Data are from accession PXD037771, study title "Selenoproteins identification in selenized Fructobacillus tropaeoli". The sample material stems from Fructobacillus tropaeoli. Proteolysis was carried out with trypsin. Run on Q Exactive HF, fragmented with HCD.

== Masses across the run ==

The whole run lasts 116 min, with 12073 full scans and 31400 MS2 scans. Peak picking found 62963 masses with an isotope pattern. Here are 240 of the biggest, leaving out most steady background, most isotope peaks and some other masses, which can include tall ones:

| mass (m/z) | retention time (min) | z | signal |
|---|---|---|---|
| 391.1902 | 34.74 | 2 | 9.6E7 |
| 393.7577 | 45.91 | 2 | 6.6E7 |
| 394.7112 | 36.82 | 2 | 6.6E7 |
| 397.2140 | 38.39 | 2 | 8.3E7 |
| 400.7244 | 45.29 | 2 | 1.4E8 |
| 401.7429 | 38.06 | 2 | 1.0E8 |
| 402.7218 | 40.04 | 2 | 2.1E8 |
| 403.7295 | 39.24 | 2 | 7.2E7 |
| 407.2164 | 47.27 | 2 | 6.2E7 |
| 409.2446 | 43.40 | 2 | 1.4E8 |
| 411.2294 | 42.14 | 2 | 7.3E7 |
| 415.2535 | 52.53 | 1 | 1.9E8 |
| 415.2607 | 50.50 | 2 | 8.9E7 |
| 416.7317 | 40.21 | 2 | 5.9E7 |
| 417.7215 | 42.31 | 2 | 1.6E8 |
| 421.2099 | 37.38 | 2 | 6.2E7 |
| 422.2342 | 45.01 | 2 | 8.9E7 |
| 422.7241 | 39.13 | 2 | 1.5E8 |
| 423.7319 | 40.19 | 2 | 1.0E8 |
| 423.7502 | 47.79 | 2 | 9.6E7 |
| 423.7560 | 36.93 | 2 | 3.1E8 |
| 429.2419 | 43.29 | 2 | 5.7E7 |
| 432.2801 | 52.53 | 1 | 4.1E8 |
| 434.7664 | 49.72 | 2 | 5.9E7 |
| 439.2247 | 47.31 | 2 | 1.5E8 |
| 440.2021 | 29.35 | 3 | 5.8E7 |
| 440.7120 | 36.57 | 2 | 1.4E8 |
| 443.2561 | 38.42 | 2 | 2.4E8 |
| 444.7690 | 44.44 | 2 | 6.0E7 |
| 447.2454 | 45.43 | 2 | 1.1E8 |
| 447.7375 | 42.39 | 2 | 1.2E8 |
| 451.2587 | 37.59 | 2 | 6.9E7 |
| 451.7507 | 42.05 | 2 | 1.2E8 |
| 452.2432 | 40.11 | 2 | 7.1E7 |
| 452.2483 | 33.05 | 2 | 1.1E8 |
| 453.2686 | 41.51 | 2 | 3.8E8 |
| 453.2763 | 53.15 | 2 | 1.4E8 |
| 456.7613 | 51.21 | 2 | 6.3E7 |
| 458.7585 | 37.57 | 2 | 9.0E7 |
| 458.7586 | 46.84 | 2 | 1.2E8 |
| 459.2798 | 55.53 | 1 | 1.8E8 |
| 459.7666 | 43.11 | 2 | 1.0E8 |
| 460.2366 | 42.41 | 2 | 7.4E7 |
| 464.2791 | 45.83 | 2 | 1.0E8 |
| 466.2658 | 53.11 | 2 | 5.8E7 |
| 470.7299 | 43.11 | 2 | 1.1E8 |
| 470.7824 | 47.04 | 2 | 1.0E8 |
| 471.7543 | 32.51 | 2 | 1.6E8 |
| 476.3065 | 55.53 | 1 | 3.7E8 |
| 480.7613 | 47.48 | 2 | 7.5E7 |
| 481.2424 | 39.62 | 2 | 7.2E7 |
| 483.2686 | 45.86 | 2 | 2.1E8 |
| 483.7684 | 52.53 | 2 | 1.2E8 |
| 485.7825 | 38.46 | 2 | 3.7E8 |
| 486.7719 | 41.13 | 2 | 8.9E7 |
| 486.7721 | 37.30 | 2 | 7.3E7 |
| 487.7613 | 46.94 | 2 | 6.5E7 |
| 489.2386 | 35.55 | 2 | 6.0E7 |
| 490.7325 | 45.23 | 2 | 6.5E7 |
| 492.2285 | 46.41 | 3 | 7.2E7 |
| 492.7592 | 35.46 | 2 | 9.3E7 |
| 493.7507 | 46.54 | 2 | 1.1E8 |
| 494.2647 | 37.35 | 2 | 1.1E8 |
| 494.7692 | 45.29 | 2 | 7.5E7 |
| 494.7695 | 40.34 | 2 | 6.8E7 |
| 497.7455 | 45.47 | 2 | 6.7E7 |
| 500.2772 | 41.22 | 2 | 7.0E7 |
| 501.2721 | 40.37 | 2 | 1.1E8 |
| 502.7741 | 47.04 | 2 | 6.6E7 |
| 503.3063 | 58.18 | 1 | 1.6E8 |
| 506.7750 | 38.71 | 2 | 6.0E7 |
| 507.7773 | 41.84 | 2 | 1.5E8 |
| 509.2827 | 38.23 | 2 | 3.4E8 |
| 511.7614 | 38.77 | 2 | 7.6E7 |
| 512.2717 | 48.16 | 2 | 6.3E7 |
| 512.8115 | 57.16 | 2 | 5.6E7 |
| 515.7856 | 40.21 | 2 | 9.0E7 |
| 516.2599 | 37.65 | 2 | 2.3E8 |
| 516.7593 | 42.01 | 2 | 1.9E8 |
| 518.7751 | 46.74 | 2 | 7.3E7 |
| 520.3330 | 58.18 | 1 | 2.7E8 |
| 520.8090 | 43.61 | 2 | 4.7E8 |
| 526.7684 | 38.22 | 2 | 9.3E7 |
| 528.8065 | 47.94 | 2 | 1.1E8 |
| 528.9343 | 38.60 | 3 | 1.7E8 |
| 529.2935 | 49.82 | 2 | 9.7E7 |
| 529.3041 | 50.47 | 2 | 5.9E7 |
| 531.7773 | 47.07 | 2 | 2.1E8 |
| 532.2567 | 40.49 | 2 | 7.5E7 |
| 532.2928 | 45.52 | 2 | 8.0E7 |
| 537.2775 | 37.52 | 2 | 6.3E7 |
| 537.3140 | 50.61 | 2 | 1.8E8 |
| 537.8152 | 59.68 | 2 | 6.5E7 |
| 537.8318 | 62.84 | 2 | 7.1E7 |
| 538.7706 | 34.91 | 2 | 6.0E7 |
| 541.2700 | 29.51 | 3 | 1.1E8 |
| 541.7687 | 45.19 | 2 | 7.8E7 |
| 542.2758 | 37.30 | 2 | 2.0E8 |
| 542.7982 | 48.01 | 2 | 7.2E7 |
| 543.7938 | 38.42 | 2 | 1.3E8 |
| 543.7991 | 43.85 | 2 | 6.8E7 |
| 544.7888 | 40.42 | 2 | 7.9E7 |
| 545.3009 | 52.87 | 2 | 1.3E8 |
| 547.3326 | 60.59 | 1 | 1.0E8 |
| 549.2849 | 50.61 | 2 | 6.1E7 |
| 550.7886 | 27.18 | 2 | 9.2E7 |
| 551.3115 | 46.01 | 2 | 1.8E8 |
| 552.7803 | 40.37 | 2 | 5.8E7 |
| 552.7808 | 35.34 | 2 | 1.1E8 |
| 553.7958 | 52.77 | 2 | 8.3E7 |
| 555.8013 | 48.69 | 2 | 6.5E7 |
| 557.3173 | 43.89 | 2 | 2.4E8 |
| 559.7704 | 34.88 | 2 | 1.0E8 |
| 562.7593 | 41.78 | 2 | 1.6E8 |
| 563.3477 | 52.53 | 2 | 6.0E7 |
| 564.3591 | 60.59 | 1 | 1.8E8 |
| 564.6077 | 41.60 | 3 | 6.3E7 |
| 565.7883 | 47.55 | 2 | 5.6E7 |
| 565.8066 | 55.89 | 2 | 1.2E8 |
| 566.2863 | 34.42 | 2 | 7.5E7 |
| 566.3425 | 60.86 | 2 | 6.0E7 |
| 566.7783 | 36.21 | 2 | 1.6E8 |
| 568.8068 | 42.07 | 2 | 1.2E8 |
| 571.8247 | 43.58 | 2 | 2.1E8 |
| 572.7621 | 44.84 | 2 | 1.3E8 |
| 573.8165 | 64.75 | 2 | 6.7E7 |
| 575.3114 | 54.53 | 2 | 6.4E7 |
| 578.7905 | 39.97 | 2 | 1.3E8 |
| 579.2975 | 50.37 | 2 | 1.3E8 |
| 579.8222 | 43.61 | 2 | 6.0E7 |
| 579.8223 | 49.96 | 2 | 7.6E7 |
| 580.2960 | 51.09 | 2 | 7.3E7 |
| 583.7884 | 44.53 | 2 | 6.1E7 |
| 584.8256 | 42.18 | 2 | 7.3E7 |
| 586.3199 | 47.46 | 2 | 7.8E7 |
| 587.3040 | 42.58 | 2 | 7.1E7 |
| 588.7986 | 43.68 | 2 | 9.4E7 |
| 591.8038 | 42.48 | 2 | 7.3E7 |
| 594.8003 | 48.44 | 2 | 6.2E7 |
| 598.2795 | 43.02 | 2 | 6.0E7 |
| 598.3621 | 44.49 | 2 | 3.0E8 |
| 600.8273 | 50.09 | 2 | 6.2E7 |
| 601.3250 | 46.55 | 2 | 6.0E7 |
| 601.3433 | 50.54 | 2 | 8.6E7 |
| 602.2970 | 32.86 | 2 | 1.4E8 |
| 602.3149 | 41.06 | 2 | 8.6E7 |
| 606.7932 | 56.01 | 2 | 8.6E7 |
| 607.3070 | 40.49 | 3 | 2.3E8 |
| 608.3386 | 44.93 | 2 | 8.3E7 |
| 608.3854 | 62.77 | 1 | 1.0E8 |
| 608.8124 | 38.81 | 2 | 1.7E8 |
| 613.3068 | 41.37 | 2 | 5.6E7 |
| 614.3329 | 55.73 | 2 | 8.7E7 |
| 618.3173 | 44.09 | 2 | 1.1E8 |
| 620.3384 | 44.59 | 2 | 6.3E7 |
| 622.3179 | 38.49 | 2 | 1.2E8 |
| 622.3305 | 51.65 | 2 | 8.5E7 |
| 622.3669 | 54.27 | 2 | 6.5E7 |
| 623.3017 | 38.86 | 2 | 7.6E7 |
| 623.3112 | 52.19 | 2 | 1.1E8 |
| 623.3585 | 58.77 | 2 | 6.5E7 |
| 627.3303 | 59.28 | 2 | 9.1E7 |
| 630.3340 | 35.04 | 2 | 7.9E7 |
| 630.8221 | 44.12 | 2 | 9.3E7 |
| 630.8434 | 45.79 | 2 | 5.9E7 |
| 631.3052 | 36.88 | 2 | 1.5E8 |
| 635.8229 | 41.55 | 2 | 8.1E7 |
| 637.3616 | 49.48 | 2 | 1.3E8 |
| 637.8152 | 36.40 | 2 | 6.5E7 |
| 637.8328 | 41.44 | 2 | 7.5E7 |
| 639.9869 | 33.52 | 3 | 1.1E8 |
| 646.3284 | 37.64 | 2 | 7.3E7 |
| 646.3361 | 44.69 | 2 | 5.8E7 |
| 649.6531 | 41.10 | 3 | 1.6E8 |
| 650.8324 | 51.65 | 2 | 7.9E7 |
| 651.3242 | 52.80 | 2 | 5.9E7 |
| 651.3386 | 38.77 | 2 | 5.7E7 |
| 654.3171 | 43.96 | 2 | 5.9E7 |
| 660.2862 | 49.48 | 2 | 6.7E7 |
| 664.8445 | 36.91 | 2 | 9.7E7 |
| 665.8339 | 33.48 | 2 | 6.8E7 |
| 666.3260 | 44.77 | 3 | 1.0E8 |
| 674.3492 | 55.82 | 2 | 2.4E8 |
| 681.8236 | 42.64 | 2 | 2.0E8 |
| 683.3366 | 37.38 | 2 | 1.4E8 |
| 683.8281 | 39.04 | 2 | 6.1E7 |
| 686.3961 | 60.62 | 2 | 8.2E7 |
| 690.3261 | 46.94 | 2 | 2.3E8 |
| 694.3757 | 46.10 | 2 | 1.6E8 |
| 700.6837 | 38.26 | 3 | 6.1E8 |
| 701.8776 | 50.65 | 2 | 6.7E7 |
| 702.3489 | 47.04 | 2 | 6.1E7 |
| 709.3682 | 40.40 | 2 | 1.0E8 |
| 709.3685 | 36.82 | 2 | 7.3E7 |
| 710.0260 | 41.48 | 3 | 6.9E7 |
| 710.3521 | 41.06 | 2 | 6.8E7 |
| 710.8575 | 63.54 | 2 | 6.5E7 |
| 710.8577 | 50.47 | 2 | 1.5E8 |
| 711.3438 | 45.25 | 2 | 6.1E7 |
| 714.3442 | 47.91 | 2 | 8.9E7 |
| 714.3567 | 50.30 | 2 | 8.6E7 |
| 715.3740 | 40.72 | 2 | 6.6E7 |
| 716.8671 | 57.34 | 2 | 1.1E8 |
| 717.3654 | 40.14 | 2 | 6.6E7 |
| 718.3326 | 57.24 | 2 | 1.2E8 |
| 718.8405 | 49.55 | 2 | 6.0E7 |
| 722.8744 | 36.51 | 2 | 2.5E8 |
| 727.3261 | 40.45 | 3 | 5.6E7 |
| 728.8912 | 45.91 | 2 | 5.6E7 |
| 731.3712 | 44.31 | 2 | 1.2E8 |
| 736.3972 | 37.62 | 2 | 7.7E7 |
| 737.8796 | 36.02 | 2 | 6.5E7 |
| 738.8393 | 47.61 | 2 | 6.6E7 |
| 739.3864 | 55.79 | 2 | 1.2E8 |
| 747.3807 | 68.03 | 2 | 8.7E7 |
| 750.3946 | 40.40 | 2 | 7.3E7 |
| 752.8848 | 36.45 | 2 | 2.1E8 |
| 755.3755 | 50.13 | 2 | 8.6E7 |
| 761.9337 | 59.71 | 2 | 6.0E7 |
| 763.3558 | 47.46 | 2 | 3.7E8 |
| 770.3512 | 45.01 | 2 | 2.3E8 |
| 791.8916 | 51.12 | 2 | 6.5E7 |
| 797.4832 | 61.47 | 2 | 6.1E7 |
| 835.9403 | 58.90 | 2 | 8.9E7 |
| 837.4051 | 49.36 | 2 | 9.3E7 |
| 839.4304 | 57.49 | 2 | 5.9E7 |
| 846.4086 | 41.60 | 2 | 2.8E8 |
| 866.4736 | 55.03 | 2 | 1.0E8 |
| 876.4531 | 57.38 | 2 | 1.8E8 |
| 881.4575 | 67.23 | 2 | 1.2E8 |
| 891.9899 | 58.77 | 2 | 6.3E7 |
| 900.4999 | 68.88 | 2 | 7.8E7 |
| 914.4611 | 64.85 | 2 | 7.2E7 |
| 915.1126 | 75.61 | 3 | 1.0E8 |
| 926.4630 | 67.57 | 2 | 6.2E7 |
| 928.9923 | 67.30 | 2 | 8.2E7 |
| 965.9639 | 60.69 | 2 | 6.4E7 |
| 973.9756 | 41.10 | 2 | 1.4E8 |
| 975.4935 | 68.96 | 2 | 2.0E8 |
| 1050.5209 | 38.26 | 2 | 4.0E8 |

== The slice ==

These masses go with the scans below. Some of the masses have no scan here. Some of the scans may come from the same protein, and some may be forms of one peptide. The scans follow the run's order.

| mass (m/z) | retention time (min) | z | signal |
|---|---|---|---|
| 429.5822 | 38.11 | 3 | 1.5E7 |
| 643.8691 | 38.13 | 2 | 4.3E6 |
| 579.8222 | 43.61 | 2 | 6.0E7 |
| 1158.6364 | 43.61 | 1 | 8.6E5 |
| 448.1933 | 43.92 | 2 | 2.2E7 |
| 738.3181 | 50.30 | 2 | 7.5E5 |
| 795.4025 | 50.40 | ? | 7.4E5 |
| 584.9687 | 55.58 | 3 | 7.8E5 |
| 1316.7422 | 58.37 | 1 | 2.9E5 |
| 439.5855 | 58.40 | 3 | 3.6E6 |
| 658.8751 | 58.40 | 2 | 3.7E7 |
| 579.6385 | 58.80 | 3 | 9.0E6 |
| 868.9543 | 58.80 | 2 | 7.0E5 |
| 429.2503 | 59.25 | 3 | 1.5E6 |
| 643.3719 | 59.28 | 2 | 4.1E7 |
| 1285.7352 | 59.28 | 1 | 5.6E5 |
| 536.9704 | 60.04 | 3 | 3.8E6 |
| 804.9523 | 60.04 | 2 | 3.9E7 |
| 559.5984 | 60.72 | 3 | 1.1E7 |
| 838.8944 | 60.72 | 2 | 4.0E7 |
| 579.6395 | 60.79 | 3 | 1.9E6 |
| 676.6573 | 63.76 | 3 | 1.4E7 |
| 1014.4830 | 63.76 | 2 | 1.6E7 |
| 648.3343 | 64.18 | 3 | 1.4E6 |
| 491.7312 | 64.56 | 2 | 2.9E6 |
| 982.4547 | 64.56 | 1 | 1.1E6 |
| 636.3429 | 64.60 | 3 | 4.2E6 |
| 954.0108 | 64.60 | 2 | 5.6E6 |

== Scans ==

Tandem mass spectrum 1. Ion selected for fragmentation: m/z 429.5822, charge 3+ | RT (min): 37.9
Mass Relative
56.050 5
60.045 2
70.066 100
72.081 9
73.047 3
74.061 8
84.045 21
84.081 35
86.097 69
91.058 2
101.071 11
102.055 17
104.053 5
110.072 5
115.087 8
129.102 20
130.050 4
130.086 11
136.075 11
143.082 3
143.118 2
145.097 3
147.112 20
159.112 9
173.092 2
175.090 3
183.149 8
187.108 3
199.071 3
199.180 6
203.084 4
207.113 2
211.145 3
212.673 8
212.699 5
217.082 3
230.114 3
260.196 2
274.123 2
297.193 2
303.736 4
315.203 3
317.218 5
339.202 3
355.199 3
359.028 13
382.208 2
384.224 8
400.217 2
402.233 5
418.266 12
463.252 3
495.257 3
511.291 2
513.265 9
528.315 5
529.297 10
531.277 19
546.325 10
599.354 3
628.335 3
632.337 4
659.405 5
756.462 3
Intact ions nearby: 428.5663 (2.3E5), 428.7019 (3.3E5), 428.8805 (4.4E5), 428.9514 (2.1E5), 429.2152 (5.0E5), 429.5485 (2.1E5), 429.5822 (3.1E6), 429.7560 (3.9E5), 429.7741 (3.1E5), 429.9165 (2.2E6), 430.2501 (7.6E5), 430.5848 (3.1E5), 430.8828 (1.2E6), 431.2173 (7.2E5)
Fragment annotation:
147.112  y1
74.061  y1 2+
260.196  y2
317.218  y3
159.112  y3 2+
418.266  y4
546.325  y5
659.405  y6
756.462  y7
315.203  b3
402.233  b4
531.277  b5
628.335  b6
129.102  y1-H2O
130.086  y1-NH3
528.315  y5-H2O
529.297  y5-NH3
297.193  b3-H2O
384.224  b4-H2O
513.265  b5-H2O
183.149  int. PL-CO
187.108  int. SV
199.071  int. SE-H2O
211.145  int. PL
217.082  int. SE
230.114  int. QT
339.202  int. PLQ
400.217  int. LQTG
60.045  S immonium
70.066  P immonium
72.081  V immonium
84.045  E-H2O immonium
84.081  K-NH3 immonium
86.097  L/I immonium
101.071  Q immonium
102.055  E immonium
Proposed sequence: KSVSEPLQTGIK, 0.99
From: ATP synthase subunit alpha (atpA, A0A3F3HG85)

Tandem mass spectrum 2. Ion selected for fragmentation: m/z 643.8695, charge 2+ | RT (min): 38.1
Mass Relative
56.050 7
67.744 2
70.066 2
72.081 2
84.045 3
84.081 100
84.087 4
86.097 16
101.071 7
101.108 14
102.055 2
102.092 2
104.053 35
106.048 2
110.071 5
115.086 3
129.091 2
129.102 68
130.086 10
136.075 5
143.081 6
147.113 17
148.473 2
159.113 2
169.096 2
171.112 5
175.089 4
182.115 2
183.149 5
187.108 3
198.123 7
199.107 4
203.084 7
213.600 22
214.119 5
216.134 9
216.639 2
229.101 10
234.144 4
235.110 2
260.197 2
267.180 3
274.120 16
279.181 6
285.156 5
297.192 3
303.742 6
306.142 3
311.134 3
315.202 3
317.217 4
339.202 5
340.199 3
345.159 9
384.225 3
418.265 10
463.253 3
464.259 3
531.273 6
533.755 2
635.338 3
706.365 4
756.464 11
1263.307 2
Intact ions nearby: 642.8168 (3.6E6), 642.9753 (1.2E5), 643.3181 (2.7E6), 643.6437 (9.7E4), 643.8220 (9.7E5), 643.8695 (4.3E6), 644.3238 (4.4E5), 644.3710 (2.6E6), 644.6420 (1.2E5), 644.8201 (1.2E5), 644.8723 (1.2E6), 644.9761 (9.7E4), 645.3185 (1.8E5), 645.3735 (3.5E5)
Same neutral mass as scan 1, at another charge and at about the same time. Shared peaks include scan 1's b3, b5, y1, y2, y3, y4 and y7.
Fragment annotation:
147.113  y1
260.197  y2
317.217  y3
418.265  y4
756.464  y7
216.134  b2
315.202  b3
531.273  b5
129.102  y1-H2O
130.086  y1-NH3
198.123  b2-H2O
199.107  b2-NH3
297.192  b3-H2O
384.225  b4-H2O
101.108  a1
339.202  int. PLQ
70.066  P immonium
72.081  V immonium
84.045  E-H2O immonium
84.081  K-NH3 immonium
86.097  L/I immonium
101.071  Q immonium
102.055  E immonium
Proposed sequence: KSVSEPLQTGIK, 0.99
From: ATP synthase subunit alpha (atpA, A0A3F3HG85)
Another precursor seems to contribute: AAMAAYATATQSK (2+, m/z 642.82): b2 143.081, y2 234.144, b3 274.120, b4 345.159, y4 463.253, y6 635.338

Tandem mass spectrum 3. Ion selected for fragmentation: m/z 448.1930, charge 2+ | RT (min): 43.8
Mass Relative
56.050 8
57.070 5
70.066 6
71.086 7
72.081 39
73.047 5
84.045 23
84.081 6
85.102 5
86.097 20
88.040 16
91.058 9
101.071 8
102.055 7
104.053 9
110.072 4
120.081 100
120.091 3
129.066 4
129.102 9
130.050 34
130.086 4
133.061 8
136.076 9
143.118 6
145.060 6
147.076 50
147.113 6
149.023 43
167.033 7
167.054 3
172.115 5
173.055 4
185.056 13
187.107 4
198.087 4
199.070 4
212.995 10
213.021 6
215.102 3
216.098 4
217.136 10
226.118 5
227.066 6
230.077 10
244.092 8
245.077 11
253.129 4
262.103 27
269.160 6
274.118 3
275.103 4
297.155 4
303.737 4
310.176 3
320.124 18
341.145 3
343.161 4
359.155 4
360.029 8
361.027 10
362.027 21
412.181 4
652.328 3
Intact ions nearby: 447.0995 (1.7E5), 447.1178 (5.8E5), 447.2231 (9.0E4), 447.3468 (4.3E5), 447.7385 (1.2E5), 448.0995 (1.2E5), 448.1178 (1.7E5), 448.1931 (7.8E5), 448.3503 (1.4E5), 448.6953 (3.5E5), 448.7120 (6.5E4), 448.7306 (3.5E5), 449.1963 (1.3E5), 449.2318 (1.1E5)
Fragment annotation:
147.076  y1
262.103  y2
173.055  b2
320.124  b3
129.066  y1-H2O
130.050  y1-NH3
244.092  y2-H2O
245.077  y2-NH3
343.161  y3-H2O
88.040  a1
145.060  a2
187.107  int. SV
198.087  int. AGS-H2O
215.102  int. VD
216.098  int. AGS
359.155  int. GSVD
72.081  V immonium
84.045  Q-NH3 immonium
101.071  Q immonium
120.081  F immonium
Proposed sequence: DGFAGSVDQ, 0.40; else other, 0.60
From: ATP synthase subunit alpha (atpA, A0A3F3HG85), if the peptide is right

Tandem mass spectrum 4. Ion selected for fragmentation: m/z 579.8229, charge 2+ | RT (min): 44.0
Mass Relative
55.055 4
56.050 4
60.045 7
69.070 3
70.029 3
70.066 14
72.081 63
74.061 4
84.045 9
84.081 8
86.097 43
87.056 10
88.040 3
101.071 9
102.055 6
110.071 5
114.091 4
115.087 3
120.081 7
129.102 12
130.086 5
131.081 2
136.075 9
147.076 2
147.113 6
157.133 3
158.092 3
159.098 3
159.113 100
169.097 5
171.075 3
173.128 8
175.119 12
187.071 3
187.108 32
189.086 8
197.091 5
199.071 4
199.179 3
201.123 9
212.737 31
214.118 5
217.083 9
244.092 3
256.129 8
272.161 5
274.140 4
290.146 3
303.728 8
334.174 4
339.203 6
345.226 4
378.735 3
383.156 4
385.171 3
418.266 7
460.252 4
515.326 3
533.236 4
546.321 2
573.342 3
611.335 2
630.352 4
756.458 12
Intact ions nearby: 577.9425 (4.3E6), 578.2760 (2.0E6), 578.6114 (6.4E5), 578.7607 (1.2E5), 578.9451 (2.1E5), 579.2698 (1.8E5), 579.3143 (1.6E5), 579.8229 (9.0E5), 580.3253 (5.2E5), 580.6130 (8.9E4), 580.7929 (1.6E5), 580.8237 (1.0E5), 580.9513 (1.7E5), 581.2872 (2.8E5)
Against scan 2, the neutral mass is about 128.09 Da lighter. Recurring here: that scan's y1, y4 and y7. Shifted by that mass: scan 2's b3 to 187.108 (b2 here).
Fragment annotation:
147.113  y1
418.266  y4
546.321  y5
756.458  y7
378.735  y7 2+
187.108  b2
274.140  b3
129.102  y1-H2O
130.086  y1-NH3
169.097  b2-H2O
256.129  b3-H2O
385.171  b4-H2O
60.045  a1
159.113  a2
189.086  int. SE-CO
199.071  int. SE-H2O
217.083  int. SE
272.161  int. TGI
339.203  int. PLQ
70.066  P immonium
72.081  V immonium
74.061  T immonium
84.045  E-H2O immonium
84.081  K-NH3 immonium
86.097  L/I immonium
101.071  Q immonium
102.055  E immonium
Proposed sequence: SVSEPLQTGIK, 0.99
From: ATP synthase subunit alpha (atpA, A0A3F3HG85)

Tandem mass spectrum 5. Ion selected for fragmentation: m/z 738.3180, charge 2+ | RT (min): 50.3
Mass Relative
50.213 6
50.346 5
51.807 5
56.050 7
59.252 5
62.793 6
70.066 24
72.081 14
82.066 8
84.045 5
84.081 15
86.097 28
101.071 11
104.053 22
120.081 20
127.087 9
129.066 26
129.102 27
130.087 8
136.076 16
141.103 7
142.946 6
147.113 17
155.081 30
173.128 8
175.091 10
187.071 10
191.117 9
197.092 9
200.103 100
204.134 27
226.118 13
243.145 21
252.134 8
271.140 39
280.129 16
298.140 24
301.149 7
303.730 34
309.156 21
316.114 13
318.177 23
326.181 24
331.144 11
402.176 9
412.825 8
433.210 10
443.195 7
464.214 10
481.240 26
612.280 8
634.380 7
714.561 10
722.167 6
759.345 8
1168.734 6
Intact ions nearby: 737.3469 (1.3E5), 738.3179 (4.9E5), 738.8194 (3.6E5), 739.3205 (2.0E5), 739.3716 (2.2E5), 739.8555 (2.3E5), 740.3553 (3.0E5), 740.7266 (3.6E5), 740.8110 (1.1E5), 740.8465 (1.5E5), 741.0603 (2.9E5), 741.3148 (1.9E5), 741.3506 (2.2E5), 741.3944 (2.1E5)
Fragment annotation:
147.113  y1
204.134  y2
318.177  y3
481.240  y4
612.280  y5
759.345  y6
129.066  b2
200.103  b3
271.140  b4
402.176  b5
129.102  y1-H2O
130.087  y1-NH3
301.149  y3-NH3
464.214  y4-NH3
101.071  a2
243.145  a4
187.071  int. GE
316.114  int. GEE
331.144  int. GAAM
84.045  E-H2O immonium
84.081  K-NH3 immonium
104.053  M immonium
120.081  F immonium
136.076  Y immonium
Proposed sequence: AGAAMGEEFMYNGK, 0.99
From: ATP synthase subunit alpha (atpA, A0A3F3HG85)

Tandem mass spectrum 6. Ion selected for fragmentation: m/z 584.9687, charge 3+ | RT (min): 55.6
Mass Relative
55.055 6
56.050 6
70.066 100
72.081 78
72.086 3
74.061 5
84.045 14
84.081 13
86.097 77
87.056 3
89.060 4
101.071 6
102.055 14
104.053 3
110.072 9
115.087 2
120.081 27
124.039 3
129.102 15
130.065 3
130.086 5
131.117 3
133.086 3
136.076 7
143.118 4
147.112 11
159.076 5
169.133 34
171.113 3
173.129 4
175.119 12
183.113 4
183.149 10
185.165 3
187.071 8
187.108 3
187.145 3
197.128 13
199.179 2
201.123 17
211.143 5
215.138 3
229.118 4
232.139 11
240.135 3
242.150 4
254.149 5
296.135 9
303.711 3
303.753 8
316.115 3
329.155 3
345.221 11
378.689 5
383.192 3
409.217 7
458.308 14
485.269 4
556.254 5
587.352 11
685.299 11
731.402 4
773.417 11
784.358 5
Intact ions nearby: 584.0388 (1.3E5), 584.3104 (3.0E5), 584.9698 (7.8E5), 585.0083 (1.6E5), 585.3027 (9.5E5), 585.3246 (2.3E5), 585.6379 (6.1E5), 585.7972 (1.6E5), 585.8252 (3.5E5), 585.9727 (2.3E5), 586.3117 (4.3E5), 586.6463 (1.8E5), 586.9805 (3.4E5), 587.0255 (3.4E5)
Fragment annotation:
175.119  y1
232.139  y2
345.221  y3
458.308  y4
587.352  y5
773.417  y7
485.269  y9 2+
159.076  b2
296.135  b3
409.217  b4
556.254  b5
685.299  b6
784.358  b7
74.061  a1
143.118  int. IG-CO
169.133  int. VP-CO
171.113  int. IG
187.071  int. GE
197.128  int. VP
201.123  int. EV-CO
229.118  int. EV
254.149  int. PVG
316.115  int. GEE
383.192  int. PVGE
70.066  P immonium
72.081  V immonium
84.045  E-H2O immonium
86.097  L/I immonium
102.055  E immonium
104.053  M immonium
110.072  H immonium
Proposed sequence: TGHIM[Oxidation]EVPVGEELIGR, 0.99
From: ATP synthase subunit alpha (atpA, A0A3F3HG85)

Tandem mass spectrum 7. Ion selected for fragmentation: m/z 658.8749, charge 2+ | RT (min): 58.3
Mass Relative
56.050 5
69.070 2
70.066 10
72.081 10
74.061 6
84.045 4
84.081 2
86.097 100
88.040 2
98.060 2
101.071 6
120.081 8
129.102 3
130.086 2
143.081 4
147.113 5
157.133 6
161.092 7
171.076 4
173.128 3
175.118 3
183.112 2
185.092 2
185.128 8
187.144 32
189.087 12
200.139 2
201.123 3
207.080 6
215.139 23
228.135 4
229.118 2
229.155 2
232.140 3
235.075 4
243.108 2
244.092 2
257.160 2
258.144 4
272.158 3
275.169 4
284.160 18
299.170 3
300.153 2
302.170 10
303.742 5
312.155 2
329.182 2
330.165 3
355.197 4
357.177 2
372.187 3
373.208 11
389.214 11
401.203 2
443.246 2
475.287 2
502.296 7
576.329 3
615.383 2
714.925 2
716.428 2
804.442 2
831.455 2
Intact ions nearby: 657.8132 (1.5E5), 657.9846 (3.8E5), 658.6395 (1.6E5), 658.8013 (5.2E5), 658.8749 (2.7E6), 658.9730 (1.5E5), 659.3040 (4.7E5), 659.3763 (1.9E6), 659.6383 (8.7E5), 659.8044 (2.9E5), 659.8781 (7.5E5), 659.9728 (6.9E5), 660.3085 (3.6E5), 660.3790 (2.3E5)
Fragment annotation:
147.113  y1
275.169  y2
389.214  y3
502.296  y4
615.383  y5
716.428  y6
831.455  y7
189.087  b2
302.170  b3
373.208  b4
129.102  y1-H2O
130.086  y1-NH3
257.160  y2-H2O
258.144  y2-NH3
372.187  y3-NH3
171.076  b2-H2O
284.160  b3-H2O
355.197  b4-H2O
74.061  a1
161.092  a2
157.133  int. IA-CO
173.128  int. SI-CO
183.112  int. SI-H2O
185.128  int. IA
187.144  int. TI-CO
200.139  int. LN-CO
201.123  int. SI
215.139  int. TI
228.135  int. LN
229.118  int. ID
243.108  int. NQ
272.158  int. SIA
300.153  int. AID
312.155  int. IDT-H2O
330.165  int. IDT
401.203  int. AIDT
443.246  int. IDTI
84.045  Q-NH3 immonium
84.081  K-NH3 immonium
86.097  L/I immonium
88.040  D immonium
101.071  Q immonium
Proposed sequence: TSIAIDTILNQK, 0.99
From: ATP synthase subunit alpha (atpA, A0A3F3HG85)

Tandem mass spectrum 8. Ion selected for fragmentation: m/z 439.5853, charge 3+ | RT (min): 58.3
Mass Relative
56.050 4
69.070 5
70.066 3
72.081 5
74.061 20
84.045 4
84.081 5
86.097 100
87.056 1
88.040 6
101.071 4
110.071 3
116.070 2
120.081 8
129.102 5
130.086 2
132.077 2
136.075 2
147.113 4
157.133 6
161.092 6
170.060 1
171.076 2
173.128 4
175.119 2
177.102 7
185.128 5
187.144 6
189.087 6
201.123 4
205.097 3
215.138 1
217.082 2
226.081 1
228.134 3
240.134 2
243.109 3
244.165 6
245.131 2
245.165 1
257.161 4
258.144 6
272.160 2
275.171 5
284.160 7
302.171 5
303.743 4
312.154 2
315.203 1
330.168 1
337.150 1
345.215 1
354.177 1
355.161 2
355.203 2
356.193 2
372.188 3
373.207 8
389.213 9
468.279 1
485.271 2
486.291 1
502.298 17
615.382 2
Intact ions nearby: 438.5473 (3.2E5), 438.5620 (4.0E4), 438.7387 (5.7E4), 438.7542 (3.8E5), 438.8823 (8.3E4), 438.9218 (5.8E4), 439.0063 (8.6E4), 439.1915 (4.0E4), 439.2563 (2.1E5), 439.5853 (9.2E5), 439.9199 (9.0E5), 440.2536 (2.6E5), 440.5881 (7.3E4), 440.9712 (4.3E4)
Same neutral mass as scan 7, in a different charge state and at about the same time. The peaks in common include that scan's b2, b3, b4, y1, y2, y3, y4 and y5.
Fragment annotation:
147.113  y1
74.061  y1 2+
275.171  y2
389.213  y3
502.298  y4
615.382  y5
189.087  b2
302.171  b3
373.207  b4
486.291  b5
129.102  y1-H2O
130.086  y1-NH3
257.161  y2-H2O
258.144  y2-NH3
372.188  y3-NH3
485.271  y4-NH3
171.076  b2-H2O
284.160  b3-H2O
468.279  b5-H2O
161.092  a2
345.215  a4
157.133  int. IA-CO
173.128  int. SI-CO
185.128  int. IA
187.144  int. TI-CO
201.123  int. SI
215.138  int. TI
217.082  int. DT
228.134  int. LN
243.109  int. NQ
272.160  int. SIA
312.154  int. IDT-H2O
330.168  int. IDT
356.193  int. LNQ
84.045  Q-NH3 immonium
84.081  K-NH3 immonium
86.097  L/I immonium
87.056  N immonium
88.040  D immonium
101.071  Q immonium
Proposed sequence: TSIAIDTILNQK, 0.99
From: ATP synthase subunit alpha (atpA, A0A3F3HG85)

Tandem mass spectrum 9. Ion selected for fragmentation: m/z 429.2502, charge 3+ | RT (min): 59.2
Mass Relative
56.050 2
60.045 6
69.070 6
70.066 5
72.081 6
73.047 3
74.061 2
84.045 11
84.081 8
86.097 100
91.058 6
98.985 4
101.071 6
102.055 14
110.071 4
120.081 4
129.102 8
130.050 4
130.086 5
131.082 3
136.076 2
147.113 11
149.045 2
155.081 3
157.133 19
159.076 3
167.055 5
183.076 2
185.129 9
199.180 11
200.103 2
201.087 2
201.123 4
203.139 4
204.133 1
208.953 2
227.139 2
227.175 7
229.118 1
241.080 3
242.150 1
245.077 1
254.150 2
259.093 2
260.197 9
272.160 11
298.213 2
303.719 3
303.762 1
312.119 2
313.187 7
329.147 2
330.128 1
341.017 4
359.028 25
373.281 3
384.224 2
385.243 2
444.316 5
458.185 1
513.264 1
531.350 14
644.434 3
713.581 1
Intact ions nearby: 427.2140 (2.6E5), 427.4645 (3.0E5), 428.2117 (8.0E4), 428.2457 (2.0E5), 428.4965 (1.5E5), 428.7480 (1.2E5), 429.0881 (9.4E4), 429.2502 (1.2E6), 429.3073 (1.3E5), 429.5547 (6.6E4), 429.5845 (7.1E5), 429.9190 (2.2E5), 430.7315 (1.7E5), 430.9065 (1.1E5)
Fragment annotation:
147.113  y1
74.061  y1 2+
260.197  y2
373.281  y3
444.316  y4
531.350  y5
644.434  y6
185.129  b2
313.187  b3
384.224  b4
513.264  b5
129.102  y1-H2O
130.086  y1-NH3
157.133  a2
131.082  int. SA-CO
159.076  int. SA
183.076  int. AE-H2O
199.180  int. LI-CO
200.103  int. QA
201.087  int. AE
201.123  int. IS
227.175  int. LI
241.080  int. EE-H2O
242.150  int. IQ
254.150  int. ISA-H2O
259.093  int. EE
272.160  int. ISA
298.213  int. ALI
312.119  int. AEE-H2O
329.147  int. QAE
330.128  int. AEE
385.243  int. ISAL
458.185  int. QAEE
60.045  S immonium
84.045  E-H2O immonium
84.081  K-NH3 immonium
86.097  L/I immonium
101.071  Q immonium
102.055  E immonium
Proposed sequence: AIQAEEISALIK, 0.99
From: ATP synthase subunit alpha (atpA, A0A3F3HG85)

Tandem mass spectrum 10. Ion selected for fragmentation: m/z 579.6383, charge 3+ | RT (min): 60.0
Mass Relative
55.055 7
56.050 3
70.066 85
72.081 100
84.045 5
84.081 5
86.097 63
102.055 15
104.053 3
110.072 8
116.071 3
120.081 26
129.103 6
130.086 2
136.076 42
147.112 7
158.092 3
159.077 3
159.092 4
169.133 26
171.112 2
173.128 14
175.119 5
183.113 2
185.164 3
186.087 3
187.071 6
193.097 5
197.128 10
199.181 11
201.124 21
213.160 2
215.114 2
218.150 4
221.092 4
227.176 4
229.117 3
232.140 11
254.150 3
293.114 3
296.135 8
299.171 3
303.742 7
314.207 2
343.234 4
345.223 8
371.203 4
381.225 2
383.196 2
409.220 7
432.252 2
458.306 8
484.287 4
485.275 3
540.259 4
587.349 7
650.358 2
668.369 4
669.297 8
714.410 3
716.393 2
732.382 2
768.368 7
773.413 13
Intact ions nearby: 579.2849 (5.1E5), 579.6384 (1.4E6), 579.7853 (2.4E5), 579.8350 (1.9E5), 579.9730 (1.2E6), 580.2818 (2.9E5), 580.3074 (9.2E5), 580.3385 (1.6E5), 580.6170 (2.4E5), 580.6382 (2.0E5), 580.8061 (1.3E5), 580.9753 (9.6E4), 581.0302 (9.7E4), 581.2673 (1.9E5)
Relative to scan 6, this peptide measures about 15.99 Da lighter. Shared peaks include scan 6's b4, y1, y2, y3, y4, y5, y7 and y9 2+. Moved by the same mass: scan 6's b5 to 540.259, b6 to 669.297, b7 to 768.368.
Fragment annotation:
175.119  y1
232.140  y2
345.223  y3
458.306  y4
587.349  y5
716.393  y6
773.413  y7
485.275  y9 2+
159.077  b2
296.135  b3
409.220  b4
540.259  b5
669.297  b6
768.368  b7
158.092  y1-NH3
215.114  y2-NH3
381.225  a4
169.133  int. VP-CO
171.112  int. IG
187.071  int. GE
197.128  int. VP
199.181  int. LI-CO
201.124  int. EV-CO
227.176  int. LI
229.117  int. EV
254.150  int. PVG
70.066  P immonium
72.081  V immonium
84.045  E-H2O immonium
86.097  L/I immonium
102.055  E immonium
104.053  M immonium
110.072  H immonium
Proposed sequence: TGHIMEVPVGEELIGR, 0.99
From: ATP synthase subunit alpha (atpA, A0A3F3HG85)

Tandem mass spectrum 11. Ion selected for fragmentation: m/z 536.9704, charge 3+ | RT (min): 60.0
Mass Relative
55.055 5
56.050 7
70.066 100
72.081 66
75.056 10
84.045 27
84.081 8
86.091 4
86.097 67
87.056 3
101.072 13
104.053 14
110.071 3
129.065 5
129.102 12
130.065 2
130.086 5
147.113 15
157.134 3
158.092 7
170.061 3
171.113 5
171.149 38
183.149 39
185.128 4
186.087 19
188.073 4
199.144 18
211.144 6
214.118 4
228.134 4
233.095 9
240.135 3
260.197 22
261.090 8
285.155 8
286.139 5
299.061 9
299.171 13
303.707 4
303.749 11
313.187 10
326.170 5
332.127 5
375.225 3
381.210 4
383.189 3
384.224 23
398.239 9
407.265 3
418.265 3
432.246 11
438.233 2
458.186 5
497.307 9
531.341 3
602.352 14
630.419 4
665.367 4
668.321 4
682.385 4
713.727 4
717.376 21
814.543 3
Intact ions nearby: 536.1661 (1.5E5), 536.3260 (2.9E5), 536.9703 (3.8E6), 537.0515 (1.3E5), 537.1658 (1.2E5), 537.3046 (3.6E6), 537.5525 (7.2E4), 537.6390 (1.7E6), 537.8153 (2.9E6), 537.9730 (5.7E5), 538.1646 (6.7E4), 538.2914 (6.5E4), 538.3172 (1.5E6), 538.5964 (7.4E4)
Fragment annotation:
147.113  y1
260.197  y2
375.225  y3
432.246  y4
602.352  y6
717.376  y7
199.144  b2
313.187  b3
384.224  b4
497.307  b5
682.385  b7
129.102  y1-H2O
130.086  y1-NH3
665.367  b7-NH3
171.149  a2
157.134  int. AL-CO
158.092  int. NA-CO
171.113  int. LG
183.149  int. PI-CO
185.128  int. AL
186.087  int. NA
211.144  int. PI
214.118  int. VN
228.134  int. GLG
285.155  int. VNA
286.139  int. IDG
299.171  int. NAL
326.170  int. PID
398.239  int. VNAL
70.066  P immonium
72.081  V immonium
84.045  Q-NH3 immonium
84.081  K-NH3 immonium
86.097  L/I immonium
87.056  N immonium
101.072  Q immonium
Proposed sequence: VVNALGQPIDGLGDLK, 0.99
From: ATP synthase subunit alpha (atpA, A0A3F3HG85)
Another precursor seems to contribute: MEALVLTGLK (2+, m/z 537.82): b2 261.090, b3 332.127, y4 418.265, y6 630.419, y8 814.543

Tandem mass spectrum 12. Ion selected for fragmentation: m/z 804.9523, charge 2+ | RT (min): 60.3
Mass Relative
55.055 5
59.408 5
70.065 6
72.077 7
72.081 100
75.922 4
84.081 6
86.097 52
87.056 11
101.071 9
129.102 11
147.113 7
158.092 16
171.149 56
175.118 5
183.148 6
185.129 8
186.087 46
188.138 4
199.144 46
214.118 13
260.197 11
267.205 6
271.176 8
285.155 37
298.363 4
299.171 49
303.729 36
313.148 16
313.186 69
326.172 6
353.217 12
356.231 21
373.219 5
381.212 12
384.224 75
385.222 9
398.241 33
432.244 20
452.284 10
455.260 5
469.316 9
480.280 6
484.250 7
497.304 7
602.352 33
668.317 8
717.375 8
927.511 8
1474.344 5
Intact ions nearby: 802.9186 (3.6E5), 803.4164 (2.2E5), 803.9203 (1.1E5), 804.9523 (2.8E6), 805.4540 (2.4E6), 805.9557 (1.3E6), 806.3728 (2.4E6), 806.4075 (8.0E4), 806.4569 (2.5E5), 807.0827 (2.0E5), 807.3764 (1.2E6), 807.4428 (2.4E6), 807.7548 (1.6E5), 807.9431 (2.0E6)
Same neutral mass as scan 11, at another charge and at about the same time. Recurring here: that scan's b3, b4, b5, y1, y2, y4, y6 and y7.
Fragment annotation:
147.113  y1
260.197  y2
432.244  y4
602.352  y6
717.375  y7
927.511  y9
199.144  b2
313.186  b3
384.224  b4
497.304  b5
129.102  y1-H2O
480.280  b5-NH3
171.149  a2
356.231  a4
469.316  a5
158.092  int. NA-CO
185.129  int. AL
186.087  int. NA
214.118  int. VN
285.155  int. VNA
299.171  int. NAL
326.172  int. PID
398.241  int. VNAL
70.065  P immonium
72.081  V immonium
84.081  K-NH3 immonium
86.097  L/I immonium
87.056  N immonium
101.071  Q immonium
Proposed sequence: VVNALGQPIDGLGDLK, 0.99
From: ATP synthase subunit alpha (atpA, A0A3F3HG85)

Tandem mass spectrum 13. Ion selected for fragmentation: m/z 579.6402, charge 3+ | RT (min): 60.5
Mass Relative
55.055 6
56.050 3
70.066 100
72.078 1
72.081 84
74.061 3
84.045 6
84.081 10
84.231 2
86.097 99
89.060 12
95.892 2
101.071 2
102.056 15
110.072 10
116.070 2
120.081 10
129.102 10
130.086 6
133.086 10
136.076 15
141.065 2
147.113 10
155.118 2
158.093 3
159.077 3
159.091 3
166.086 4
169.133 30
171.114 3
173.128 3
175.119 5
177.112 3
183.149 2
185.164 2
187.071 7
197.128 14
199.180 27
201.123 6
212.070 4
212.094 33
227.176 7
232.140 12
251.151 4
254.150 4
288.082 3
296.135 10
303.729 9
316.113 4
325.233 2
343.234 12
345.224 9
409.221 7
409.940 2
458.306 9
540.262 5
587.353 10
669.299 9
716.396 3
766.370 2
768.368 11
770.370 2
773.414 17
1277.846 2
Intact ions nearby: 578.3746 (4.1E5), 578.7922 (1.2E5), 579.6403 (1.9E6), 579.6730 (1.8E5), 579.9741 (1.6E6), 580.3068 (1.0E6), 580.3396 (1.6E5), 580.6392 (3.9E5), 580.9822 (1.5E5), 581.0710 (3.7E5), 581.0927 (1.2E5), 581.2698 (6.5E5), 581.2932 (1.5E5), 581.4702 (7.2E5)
The same precursor as scan 10 and at about the same time. The peaks in common include that scan's b7, y1, y2, y3, y4, y5, y6 and y7.
Fragment annotation:
175.119  y1
232.140  y2
345.224  y3
458.306  y4
587.353  y5
716.396  y6
773.414  y7
159.077  b2
296.135  b3
409.221  b4
540.262  b5
669.299  b6
768.368  b7
158.093  y1-NH3
141.065  b2-H2O
74.061  a1
169.133  int. VP-CO
171.114  int. IG
187.071  int. GE
197.128  int. VP
199.180  int. LI-CO
227.176  int. LI
251.151  int. HI
254.150  int. PVG
316.113  int. GEE
70.066  P immonium
72.081  V immonium
84.045  E-H2O immonium
86.097  L/I immonium
102.056  E immonium
110.072  H immonium
Proposed sequence: TGHIMEVPVGEELIGR, 0.99
From: ATP synthase subunit alpha (atpA, A0A3F3HG85)

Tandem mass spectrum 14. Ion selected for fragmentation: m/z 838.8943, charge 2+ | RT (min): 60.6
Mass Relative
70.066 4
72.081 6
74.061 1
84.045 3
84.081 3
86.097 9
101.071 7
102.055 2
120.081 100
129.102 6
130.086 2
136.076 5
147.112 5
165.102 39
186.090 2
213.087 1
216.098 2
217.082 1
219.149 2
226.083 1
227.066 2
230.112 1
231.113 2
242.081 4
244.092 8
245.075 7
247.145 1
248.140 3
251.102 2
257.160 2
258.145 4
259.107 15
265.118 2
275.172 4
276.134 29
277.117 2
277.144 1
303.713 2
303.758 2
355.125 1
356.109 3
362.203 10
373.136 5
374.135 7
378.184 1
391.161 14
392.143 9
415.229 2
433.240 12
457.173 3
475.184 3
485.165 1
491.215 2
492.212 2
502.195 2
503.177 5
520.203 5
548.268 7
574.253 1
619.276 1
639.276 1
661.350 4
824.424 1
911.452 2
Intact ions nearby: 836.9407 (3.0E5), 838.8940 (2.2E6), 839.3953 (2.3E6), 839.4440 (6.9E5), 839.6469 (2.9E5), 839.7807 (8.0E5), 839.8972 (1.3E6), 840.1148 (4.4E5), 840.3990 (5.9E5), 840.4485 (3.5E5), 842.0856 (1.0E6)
Fragment annotation:
147.112  y1
275.172  y2
362.203  y3
433.240  y4
548.268  y5
661.350  y6
911.452  y8
276.134  b2
391.161  b3
520.203  b4
129.102  y1-H2O
130.086  y1-NH3
257.160  y2-H2O
258.145  y2-NH3
415.229  y4-H2O
259.107  b2-NH3
374.135  b3-NH3
502.195  b4-H2O
503.177  b4-NH3
248.140  a2
492.212  a4
216.098  int. SQ
217.082  int. DE-CO
219.149  int. FV-CO
227.066  int. DE-H2O
244.092  int. QD
245.075  int. DE
247.145  int. FV
251.102  int. SY
277.117  int. EF
355.125  int. QDE-H2O
373.136  int. QDE
392.143  int. DEF
491.215  int. DEFV
72.081  V immonium
84.045  E-H2O immonium
84.081  K-NH3 immonium
86.097  L/I immonium
101.071  Q immonium
102.055  E immonium
120.081  F immonium
136.076  Y immonium
Proposed sequence: FQDEFVSYLDASQK, 0.99
From: ATP synthase subunit alpha (atpA, A0A3F3HG85)

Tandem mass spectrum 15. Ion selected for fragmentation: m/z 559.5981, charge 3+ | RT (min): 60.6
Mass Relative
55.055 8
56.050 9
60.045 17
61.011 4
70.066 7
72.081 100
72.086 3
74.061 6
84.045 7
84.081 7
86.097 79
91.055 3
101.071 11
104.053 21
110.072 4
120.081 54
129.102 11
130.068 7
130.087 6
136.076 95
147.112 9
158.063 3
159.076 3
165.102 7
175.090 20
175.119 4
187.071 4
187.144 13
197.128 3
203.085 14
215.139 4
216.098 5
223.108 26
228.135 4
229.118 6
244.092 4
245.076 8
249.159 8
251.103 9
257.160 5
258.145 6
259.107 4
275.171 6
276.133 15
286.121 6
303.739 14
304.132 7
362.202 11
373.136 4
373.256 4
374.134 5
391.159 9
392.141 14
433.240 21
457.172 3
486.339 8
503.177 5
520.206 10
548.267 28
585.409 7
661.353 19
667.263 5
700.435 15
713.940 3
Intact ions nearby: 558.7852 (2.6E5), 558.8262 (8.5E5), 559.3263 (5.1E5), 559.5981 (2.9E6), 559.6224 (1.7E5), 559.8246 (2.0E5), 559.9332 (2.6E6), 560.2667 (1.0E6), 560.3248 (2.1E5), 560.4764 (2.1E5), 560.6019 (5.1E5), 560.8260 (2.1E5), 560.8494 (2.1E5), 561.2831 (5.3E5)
The same neutral mass as scan 14, at another charge and at about the same time. Shared peaks include scan 14's b3, b4, y1, y2, y3, y4, y5 and y6.
Fragment annotation:
147.112  y1
74.061  y1 2+
275.171  y2
362.202  y3
433.240  y4
548.267  y5
661.353  y6
276.133  b2
391.159  b3
520.206  b4
667.263  b5
129.102  y1-H2O
130.087  y1-NH3
257.160  y2-H2O
258.145  y2-NH3
259.107  b2-NH3
374.134  b3-NH3
503.177  b4-NH3
159.076  int. AS
187.071  int. DA
216.098  int. SQ
223.108  int. SY-CO
229.118  int. LD
244.092  int. QD
245.076  int. DE
251.103  int. SY
373.136  int. QDE
60.045  S immonium
72.081  V immonium
84.045  E-H2O immonium
84.081  K-NH3 immonium
86.097  L/I immonium
101.071  Q immonium
120.081  F immonium
136.076  Y immonium
Proposed sequence: FQDEFVSYLDASQK, 0.99
From: ATP synthase subunit alpha (atpA, A0A3F3HG85)
Another precursor seems to contribute: MATIDVLVVR (2+, m/z 558.83): y1 175.119, b2 203.085, b3 304.132, y3 373.256, y4 486.339, y5 585.409, y6 700.435

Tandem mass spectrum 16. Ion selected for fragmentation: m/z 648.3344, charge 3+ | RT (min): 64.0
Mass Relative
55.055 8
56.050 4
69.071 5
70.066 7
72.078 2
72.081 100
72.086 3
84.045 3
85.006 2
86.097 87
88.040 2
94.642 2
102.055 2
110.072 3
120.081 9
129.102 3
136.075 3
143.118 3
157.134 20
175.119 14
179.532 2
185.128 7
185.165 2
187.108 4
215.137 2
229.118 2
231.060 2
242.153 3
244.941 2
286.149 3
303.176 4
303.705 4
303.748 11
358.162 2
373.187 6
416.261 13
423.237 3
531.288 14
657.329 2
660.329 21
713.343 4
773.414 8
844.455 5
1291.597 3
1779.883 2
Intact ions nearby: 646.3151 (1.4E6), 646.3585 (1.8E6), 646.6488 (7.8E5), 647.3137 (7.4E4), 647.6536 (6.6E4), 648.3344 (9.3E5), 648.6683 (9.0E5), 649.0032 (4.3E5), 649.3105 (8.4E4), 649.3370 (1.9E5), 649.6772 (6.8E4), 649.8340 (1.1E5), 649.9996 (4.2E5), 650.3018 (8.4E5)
Fragment annotation:
175.119  y1
303.176  y2
416.261  y3
531.288  y4
660.329  y5
773.414  y6
844.455  y7
185.128  b2
423.237  b4
657.329  b6
286.149  y2-NH3
157.134  a2
215.137  int. LT
229.118  int. LD
231.060  int. DD
358.162  int. IED
72.081  V immonium
84.045  E-H2O immonium
86.097  L/I immonium
88.040  D immonium
102.055  E immonium
110.072  H immonium
120.081  F immonium
Proposed sequence: ALTHSFLDDVAIEDLQR, 0.99
From: ATP synthase subunit alpha (atpA, A0A3F3HG85)

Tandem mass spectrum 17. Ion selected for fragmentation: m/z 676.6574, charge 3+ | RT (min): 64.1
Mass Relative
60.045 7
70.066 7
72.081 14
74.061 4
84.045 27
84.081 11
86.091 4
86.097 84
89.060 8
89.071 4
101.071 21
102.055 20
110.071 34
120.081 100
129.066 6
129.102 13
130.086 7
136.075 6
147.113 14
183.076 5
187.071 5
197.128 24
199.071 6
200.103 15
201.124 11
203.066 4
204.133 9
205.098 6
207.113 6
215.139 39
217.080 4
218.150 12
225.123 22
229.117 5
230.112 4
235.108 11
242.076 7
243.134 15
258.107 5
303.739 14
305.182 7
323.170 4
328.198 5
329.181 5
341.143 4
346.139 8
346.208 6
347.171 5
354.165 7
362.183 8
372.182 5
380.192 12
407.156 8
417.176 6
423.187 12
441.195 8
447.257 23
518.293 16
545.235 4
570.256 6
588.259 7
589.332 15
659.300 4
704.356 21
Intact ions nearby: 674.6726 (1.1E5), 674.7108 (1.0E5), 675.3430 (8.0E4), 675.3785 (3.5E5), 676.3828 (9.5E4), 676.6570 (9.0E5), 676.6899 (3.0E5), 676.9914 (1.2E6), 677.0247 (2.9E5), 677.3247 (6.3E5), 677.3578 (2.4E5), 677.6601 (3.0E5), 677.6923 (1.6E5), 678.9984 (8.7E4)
Fragment annotation:
147.113  y1
74.061  y1 2+
218.150  y2
346.208  y3
447.257  y4
518.293  y5
589.332  y6
704.356  y7
243.134  b2
372.182  b3
129.102  y1-H2O
130.086  y1-NH3
201.124  y2-NH3
328.198  y3-H2O
329.181  y3-NH3
225.123  b2-H2O
354.165  b3-H2O
441.195  b4-H2O
588.259  b5-H2O
659.300  b6-H2O
102.055  a1
215.139  a2
187.071  int. DA
199.071  int. ES-H2O
200.103  int. AQ
203.066  int. SD
205.098  int. FG
207.113  int. SF-CO
217.080  int. ES
229.117  int. DL
230.112  int. TQ
235.108  int. SF
258.107  int. DAA
347.171  int. FAQ
407.156  int. FGSD
60.045  S immonium
84.045  E-H2O immonium
84.081  K-NH3 immonium
86.097  L/I immonium
101.071  Q immonium
120.081  F immonium
Proposed sequence: ELESFAQFGSDLDAATQAK, 0.99
From: ATP synthase subunit alpha (atpA, A0A3F3HG85)

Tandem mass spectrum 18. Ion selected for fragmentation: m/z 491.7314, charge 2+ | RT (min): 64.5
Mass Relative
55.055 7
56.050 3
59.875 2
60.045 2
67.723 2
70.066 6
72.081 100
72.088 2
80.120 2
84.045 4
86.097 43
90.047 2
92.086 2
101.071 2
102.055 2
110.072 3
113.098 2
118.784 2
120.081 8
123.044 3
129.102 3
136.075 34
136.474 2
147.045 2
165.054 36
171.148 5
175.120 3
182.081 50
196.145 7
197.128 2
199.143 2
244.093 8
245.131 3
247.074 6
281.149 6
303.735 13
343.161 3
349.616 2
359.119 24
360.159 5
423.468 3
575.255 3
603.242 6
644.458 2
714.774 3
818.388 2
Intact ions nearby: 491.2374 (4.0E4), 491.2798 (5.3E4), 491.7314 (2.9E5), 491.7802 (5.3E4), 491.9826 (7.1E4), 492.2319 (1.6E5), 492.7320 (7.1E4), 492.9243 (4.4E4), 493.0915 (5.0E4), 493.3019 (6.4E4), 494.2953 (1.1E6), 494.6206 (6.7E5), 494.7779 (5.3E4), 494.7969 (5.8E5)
Fragment annotation:
182.081  y1
281.149  y2
244.093  b2
359.119  b3
603.242  b5
171.148  int. VV-CO
199.143  int. VV
245.131  int. MI
247.074  int. DM
360.159  int. DMI
72.081  V immonium
84.045  Q-NH3 immonium
86.097  L/I immonium
101.071  Q immonium
136.075  Y immonium
Proposed sequence: DQDMIVVY, 0.95
From: ATP synthase subunit alpha (atpA, A0A3F3HG85)

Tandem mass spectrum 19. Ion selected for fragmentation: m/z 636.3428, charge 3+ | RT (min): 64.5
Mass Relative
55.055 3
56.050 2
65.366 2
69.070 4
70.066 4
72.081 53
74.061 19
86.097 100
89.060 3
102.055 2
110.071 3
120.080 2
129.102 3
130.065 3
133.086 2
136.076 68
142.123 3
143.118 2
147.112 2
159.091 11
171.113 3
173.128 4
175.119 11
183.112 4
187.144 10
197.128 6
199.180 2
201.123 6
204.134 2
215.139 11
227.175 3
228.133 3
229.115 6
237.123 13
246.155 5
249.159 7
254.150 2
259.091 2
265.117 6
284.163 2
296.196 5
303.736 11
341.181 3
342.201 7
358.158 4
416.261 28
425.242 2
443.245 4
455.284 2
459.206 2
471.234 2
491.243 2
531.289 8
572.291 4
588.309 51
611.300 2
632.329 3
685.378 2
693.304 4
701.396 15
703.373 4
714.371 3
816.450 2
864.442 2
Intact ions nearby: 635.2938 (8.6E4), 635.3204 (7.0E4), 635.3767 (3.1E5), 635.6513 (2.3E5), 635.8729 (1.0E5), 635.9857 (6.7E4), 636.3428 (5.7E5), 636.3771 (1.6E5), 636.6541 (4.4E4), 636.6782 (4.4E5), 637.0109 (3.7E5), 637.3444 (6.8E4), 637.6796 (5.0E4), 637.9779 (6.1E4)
Fragment annotation:
175.119  y1
246.155  y2
416.261  y4
531.289  y5
588.309  y6
701.396  y7
215.139  b2
443.245  b4
572.291  b5
685.378  b6
197.128  b2-H2O
296.196  b3-H2O
425.242  b4-H2O
187.144  a2
143.118  int. IG-CO
171.113  int. IG
173.128  int. TV-CO
183.112  int. TV-H2O
201.123  int. TV
237.123  int. TY-CO
259.091  int. EE
265.117  int. TY
358.158  int. VEE
459.206  int. TVEE
72.081  V immonium
74.061  T immonium
86.097  L/I immonium
102.055  E immonium
136.076  Y immonium
Proposed sequence: LTVEEIGTVTYIGDGIAR, 0.99
From: ATP synthase subunit alpha (atpA, A0A3F3HG85)

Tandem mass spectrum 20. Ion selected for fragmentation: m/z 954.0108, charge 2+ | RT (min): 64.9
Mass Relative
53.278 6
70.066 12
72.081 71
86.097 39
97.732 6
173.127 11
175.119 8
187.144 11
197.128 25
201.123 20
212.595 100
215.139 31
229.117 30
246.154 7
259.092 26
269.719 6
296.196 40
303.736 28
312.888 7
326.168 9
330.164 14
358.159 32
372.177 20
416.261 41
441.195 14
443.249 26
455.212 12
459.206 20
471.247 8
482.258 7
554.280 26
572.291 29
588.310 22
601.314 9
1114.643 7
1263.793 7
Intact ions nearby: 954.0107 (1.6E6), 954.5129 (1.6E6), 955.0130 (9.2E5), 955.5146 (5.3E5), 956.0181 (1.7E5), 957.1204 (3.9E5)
Same neutral mass as scan 19, in a different charge state and at about the same time. Recurring here: scan 19's b2, b4, b5, y1, y2, y4 and y6.
Fragment annotation:
175.119  y1
246.154  y2
416.261  y4
588.310  y6
215.139  b2
443.249  b4
572.291  b5
197.128  b2-H2O
296.196  b3-H2O
554.280  b5-H2O
187.144  a2
173.127  int. TV-CO
201.123  int. TV
229.117  int. VE
259.092  int. EE
330.164  int. TVE
358.159  int. VEE
372.177  int. EEI
459.206  int. TVEE
471.247  int. VEEI
72.081  V immonium
86.097  L/I immonium
Proposed sequence: LTVEEIGTVTYIGDGIAR, 0.90
From: ATP synthase subunit alpha (atpA, A0A3F3HG85)

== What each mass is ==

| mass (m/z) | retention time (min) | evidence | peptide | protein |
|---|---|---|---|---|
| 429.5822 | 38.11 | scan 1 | KSVSEPLQTGIK | atpA |
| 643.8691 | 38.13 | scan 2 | KSVSEPLQTGIK | atpA |
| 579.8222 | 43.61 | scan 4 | SVSEPLQTGIK | atpA |
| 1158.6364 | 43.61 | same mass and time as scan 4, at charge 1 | SVSEPLQTGIK | atpA |
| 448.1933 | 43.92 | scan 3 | DGFAGSVDQ (only a guess) | atpA, if the peptide is right |
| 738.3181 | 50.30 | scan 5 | AGAAMGEEFMYNGK | atpA |
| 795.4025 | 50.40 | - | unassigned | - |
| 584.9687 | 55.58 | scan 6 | TGHIM[Oxidation]EVPVGEELIGR | atpA |
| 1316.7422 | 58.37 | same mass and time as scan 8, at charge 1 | TSIAIDTILNQK | atpA |
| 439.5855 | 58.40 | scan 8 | TSIAIDTILNQK | atpA |
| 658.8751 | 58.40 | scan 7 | TSIAIDTILNQK | atpA |
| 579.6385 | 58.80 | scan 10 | TGHIMEVPVGEELIGR | atpA |
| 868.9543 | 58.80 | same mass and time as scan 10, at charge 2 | TGHIMEVPVGEELIGR | atpA |
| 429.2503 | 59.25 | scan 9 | AIQAEEISALIK | atpA |
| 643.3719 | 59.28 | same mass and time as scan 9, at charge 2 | AIQAEEISALIK | atpA |
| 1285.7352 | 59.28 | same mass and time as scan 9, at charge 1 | AIQAEEISALIK | atpA |
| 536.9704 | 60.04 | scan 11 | VVNALGQPIDGLGDLK | atpA |
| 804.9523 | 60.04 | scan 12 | VVNALGQPIDGLGDLK | atpA |
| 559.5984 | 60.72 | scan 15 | FQDEFVSYLDASQK | atpA |
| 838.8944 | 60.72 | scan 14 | FQDEFVSYLDASQK | atpA |
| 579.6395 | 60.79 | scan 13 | TGHIMEVPVGEELIGR | atpA |
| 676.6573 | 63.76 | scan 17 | ELESFAQFGSDLDAATQAK | atpA |
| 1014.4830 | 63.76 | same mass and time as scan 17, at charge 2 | ELESFAQFGSDLDAATQAK | atpA |
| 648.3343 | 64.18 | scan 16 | ALTHSFLDDVAIEDLQR | atpA |
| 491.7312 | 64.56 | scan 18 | DQDMIVVY | atpA |
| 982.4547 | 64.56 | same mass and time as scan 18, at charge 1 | DQDMIVVY | atpA |
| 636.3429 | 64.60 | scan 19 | LTVEEIGTVTYIGDGIAR | atpA |
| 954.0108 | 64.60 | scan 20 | LTVEEIGTVTYIGDGIAR | atpA |

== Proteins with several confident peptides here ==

- Scans 1, 2, 4, 5, 6, 7, 8, 9, 10, 11, 12, 13, 14, 15, 16, 17, 18, 19 and 20: 12 peptides of ATP synthase subunit alpha (atpA, A0A3F3HG85). These scans cover residues 2-13, 23-40, 91-122, 140-151, 176-195, 241-254, 391-409 and 439-469 of its 504 residues. Scan 3 may belong here too.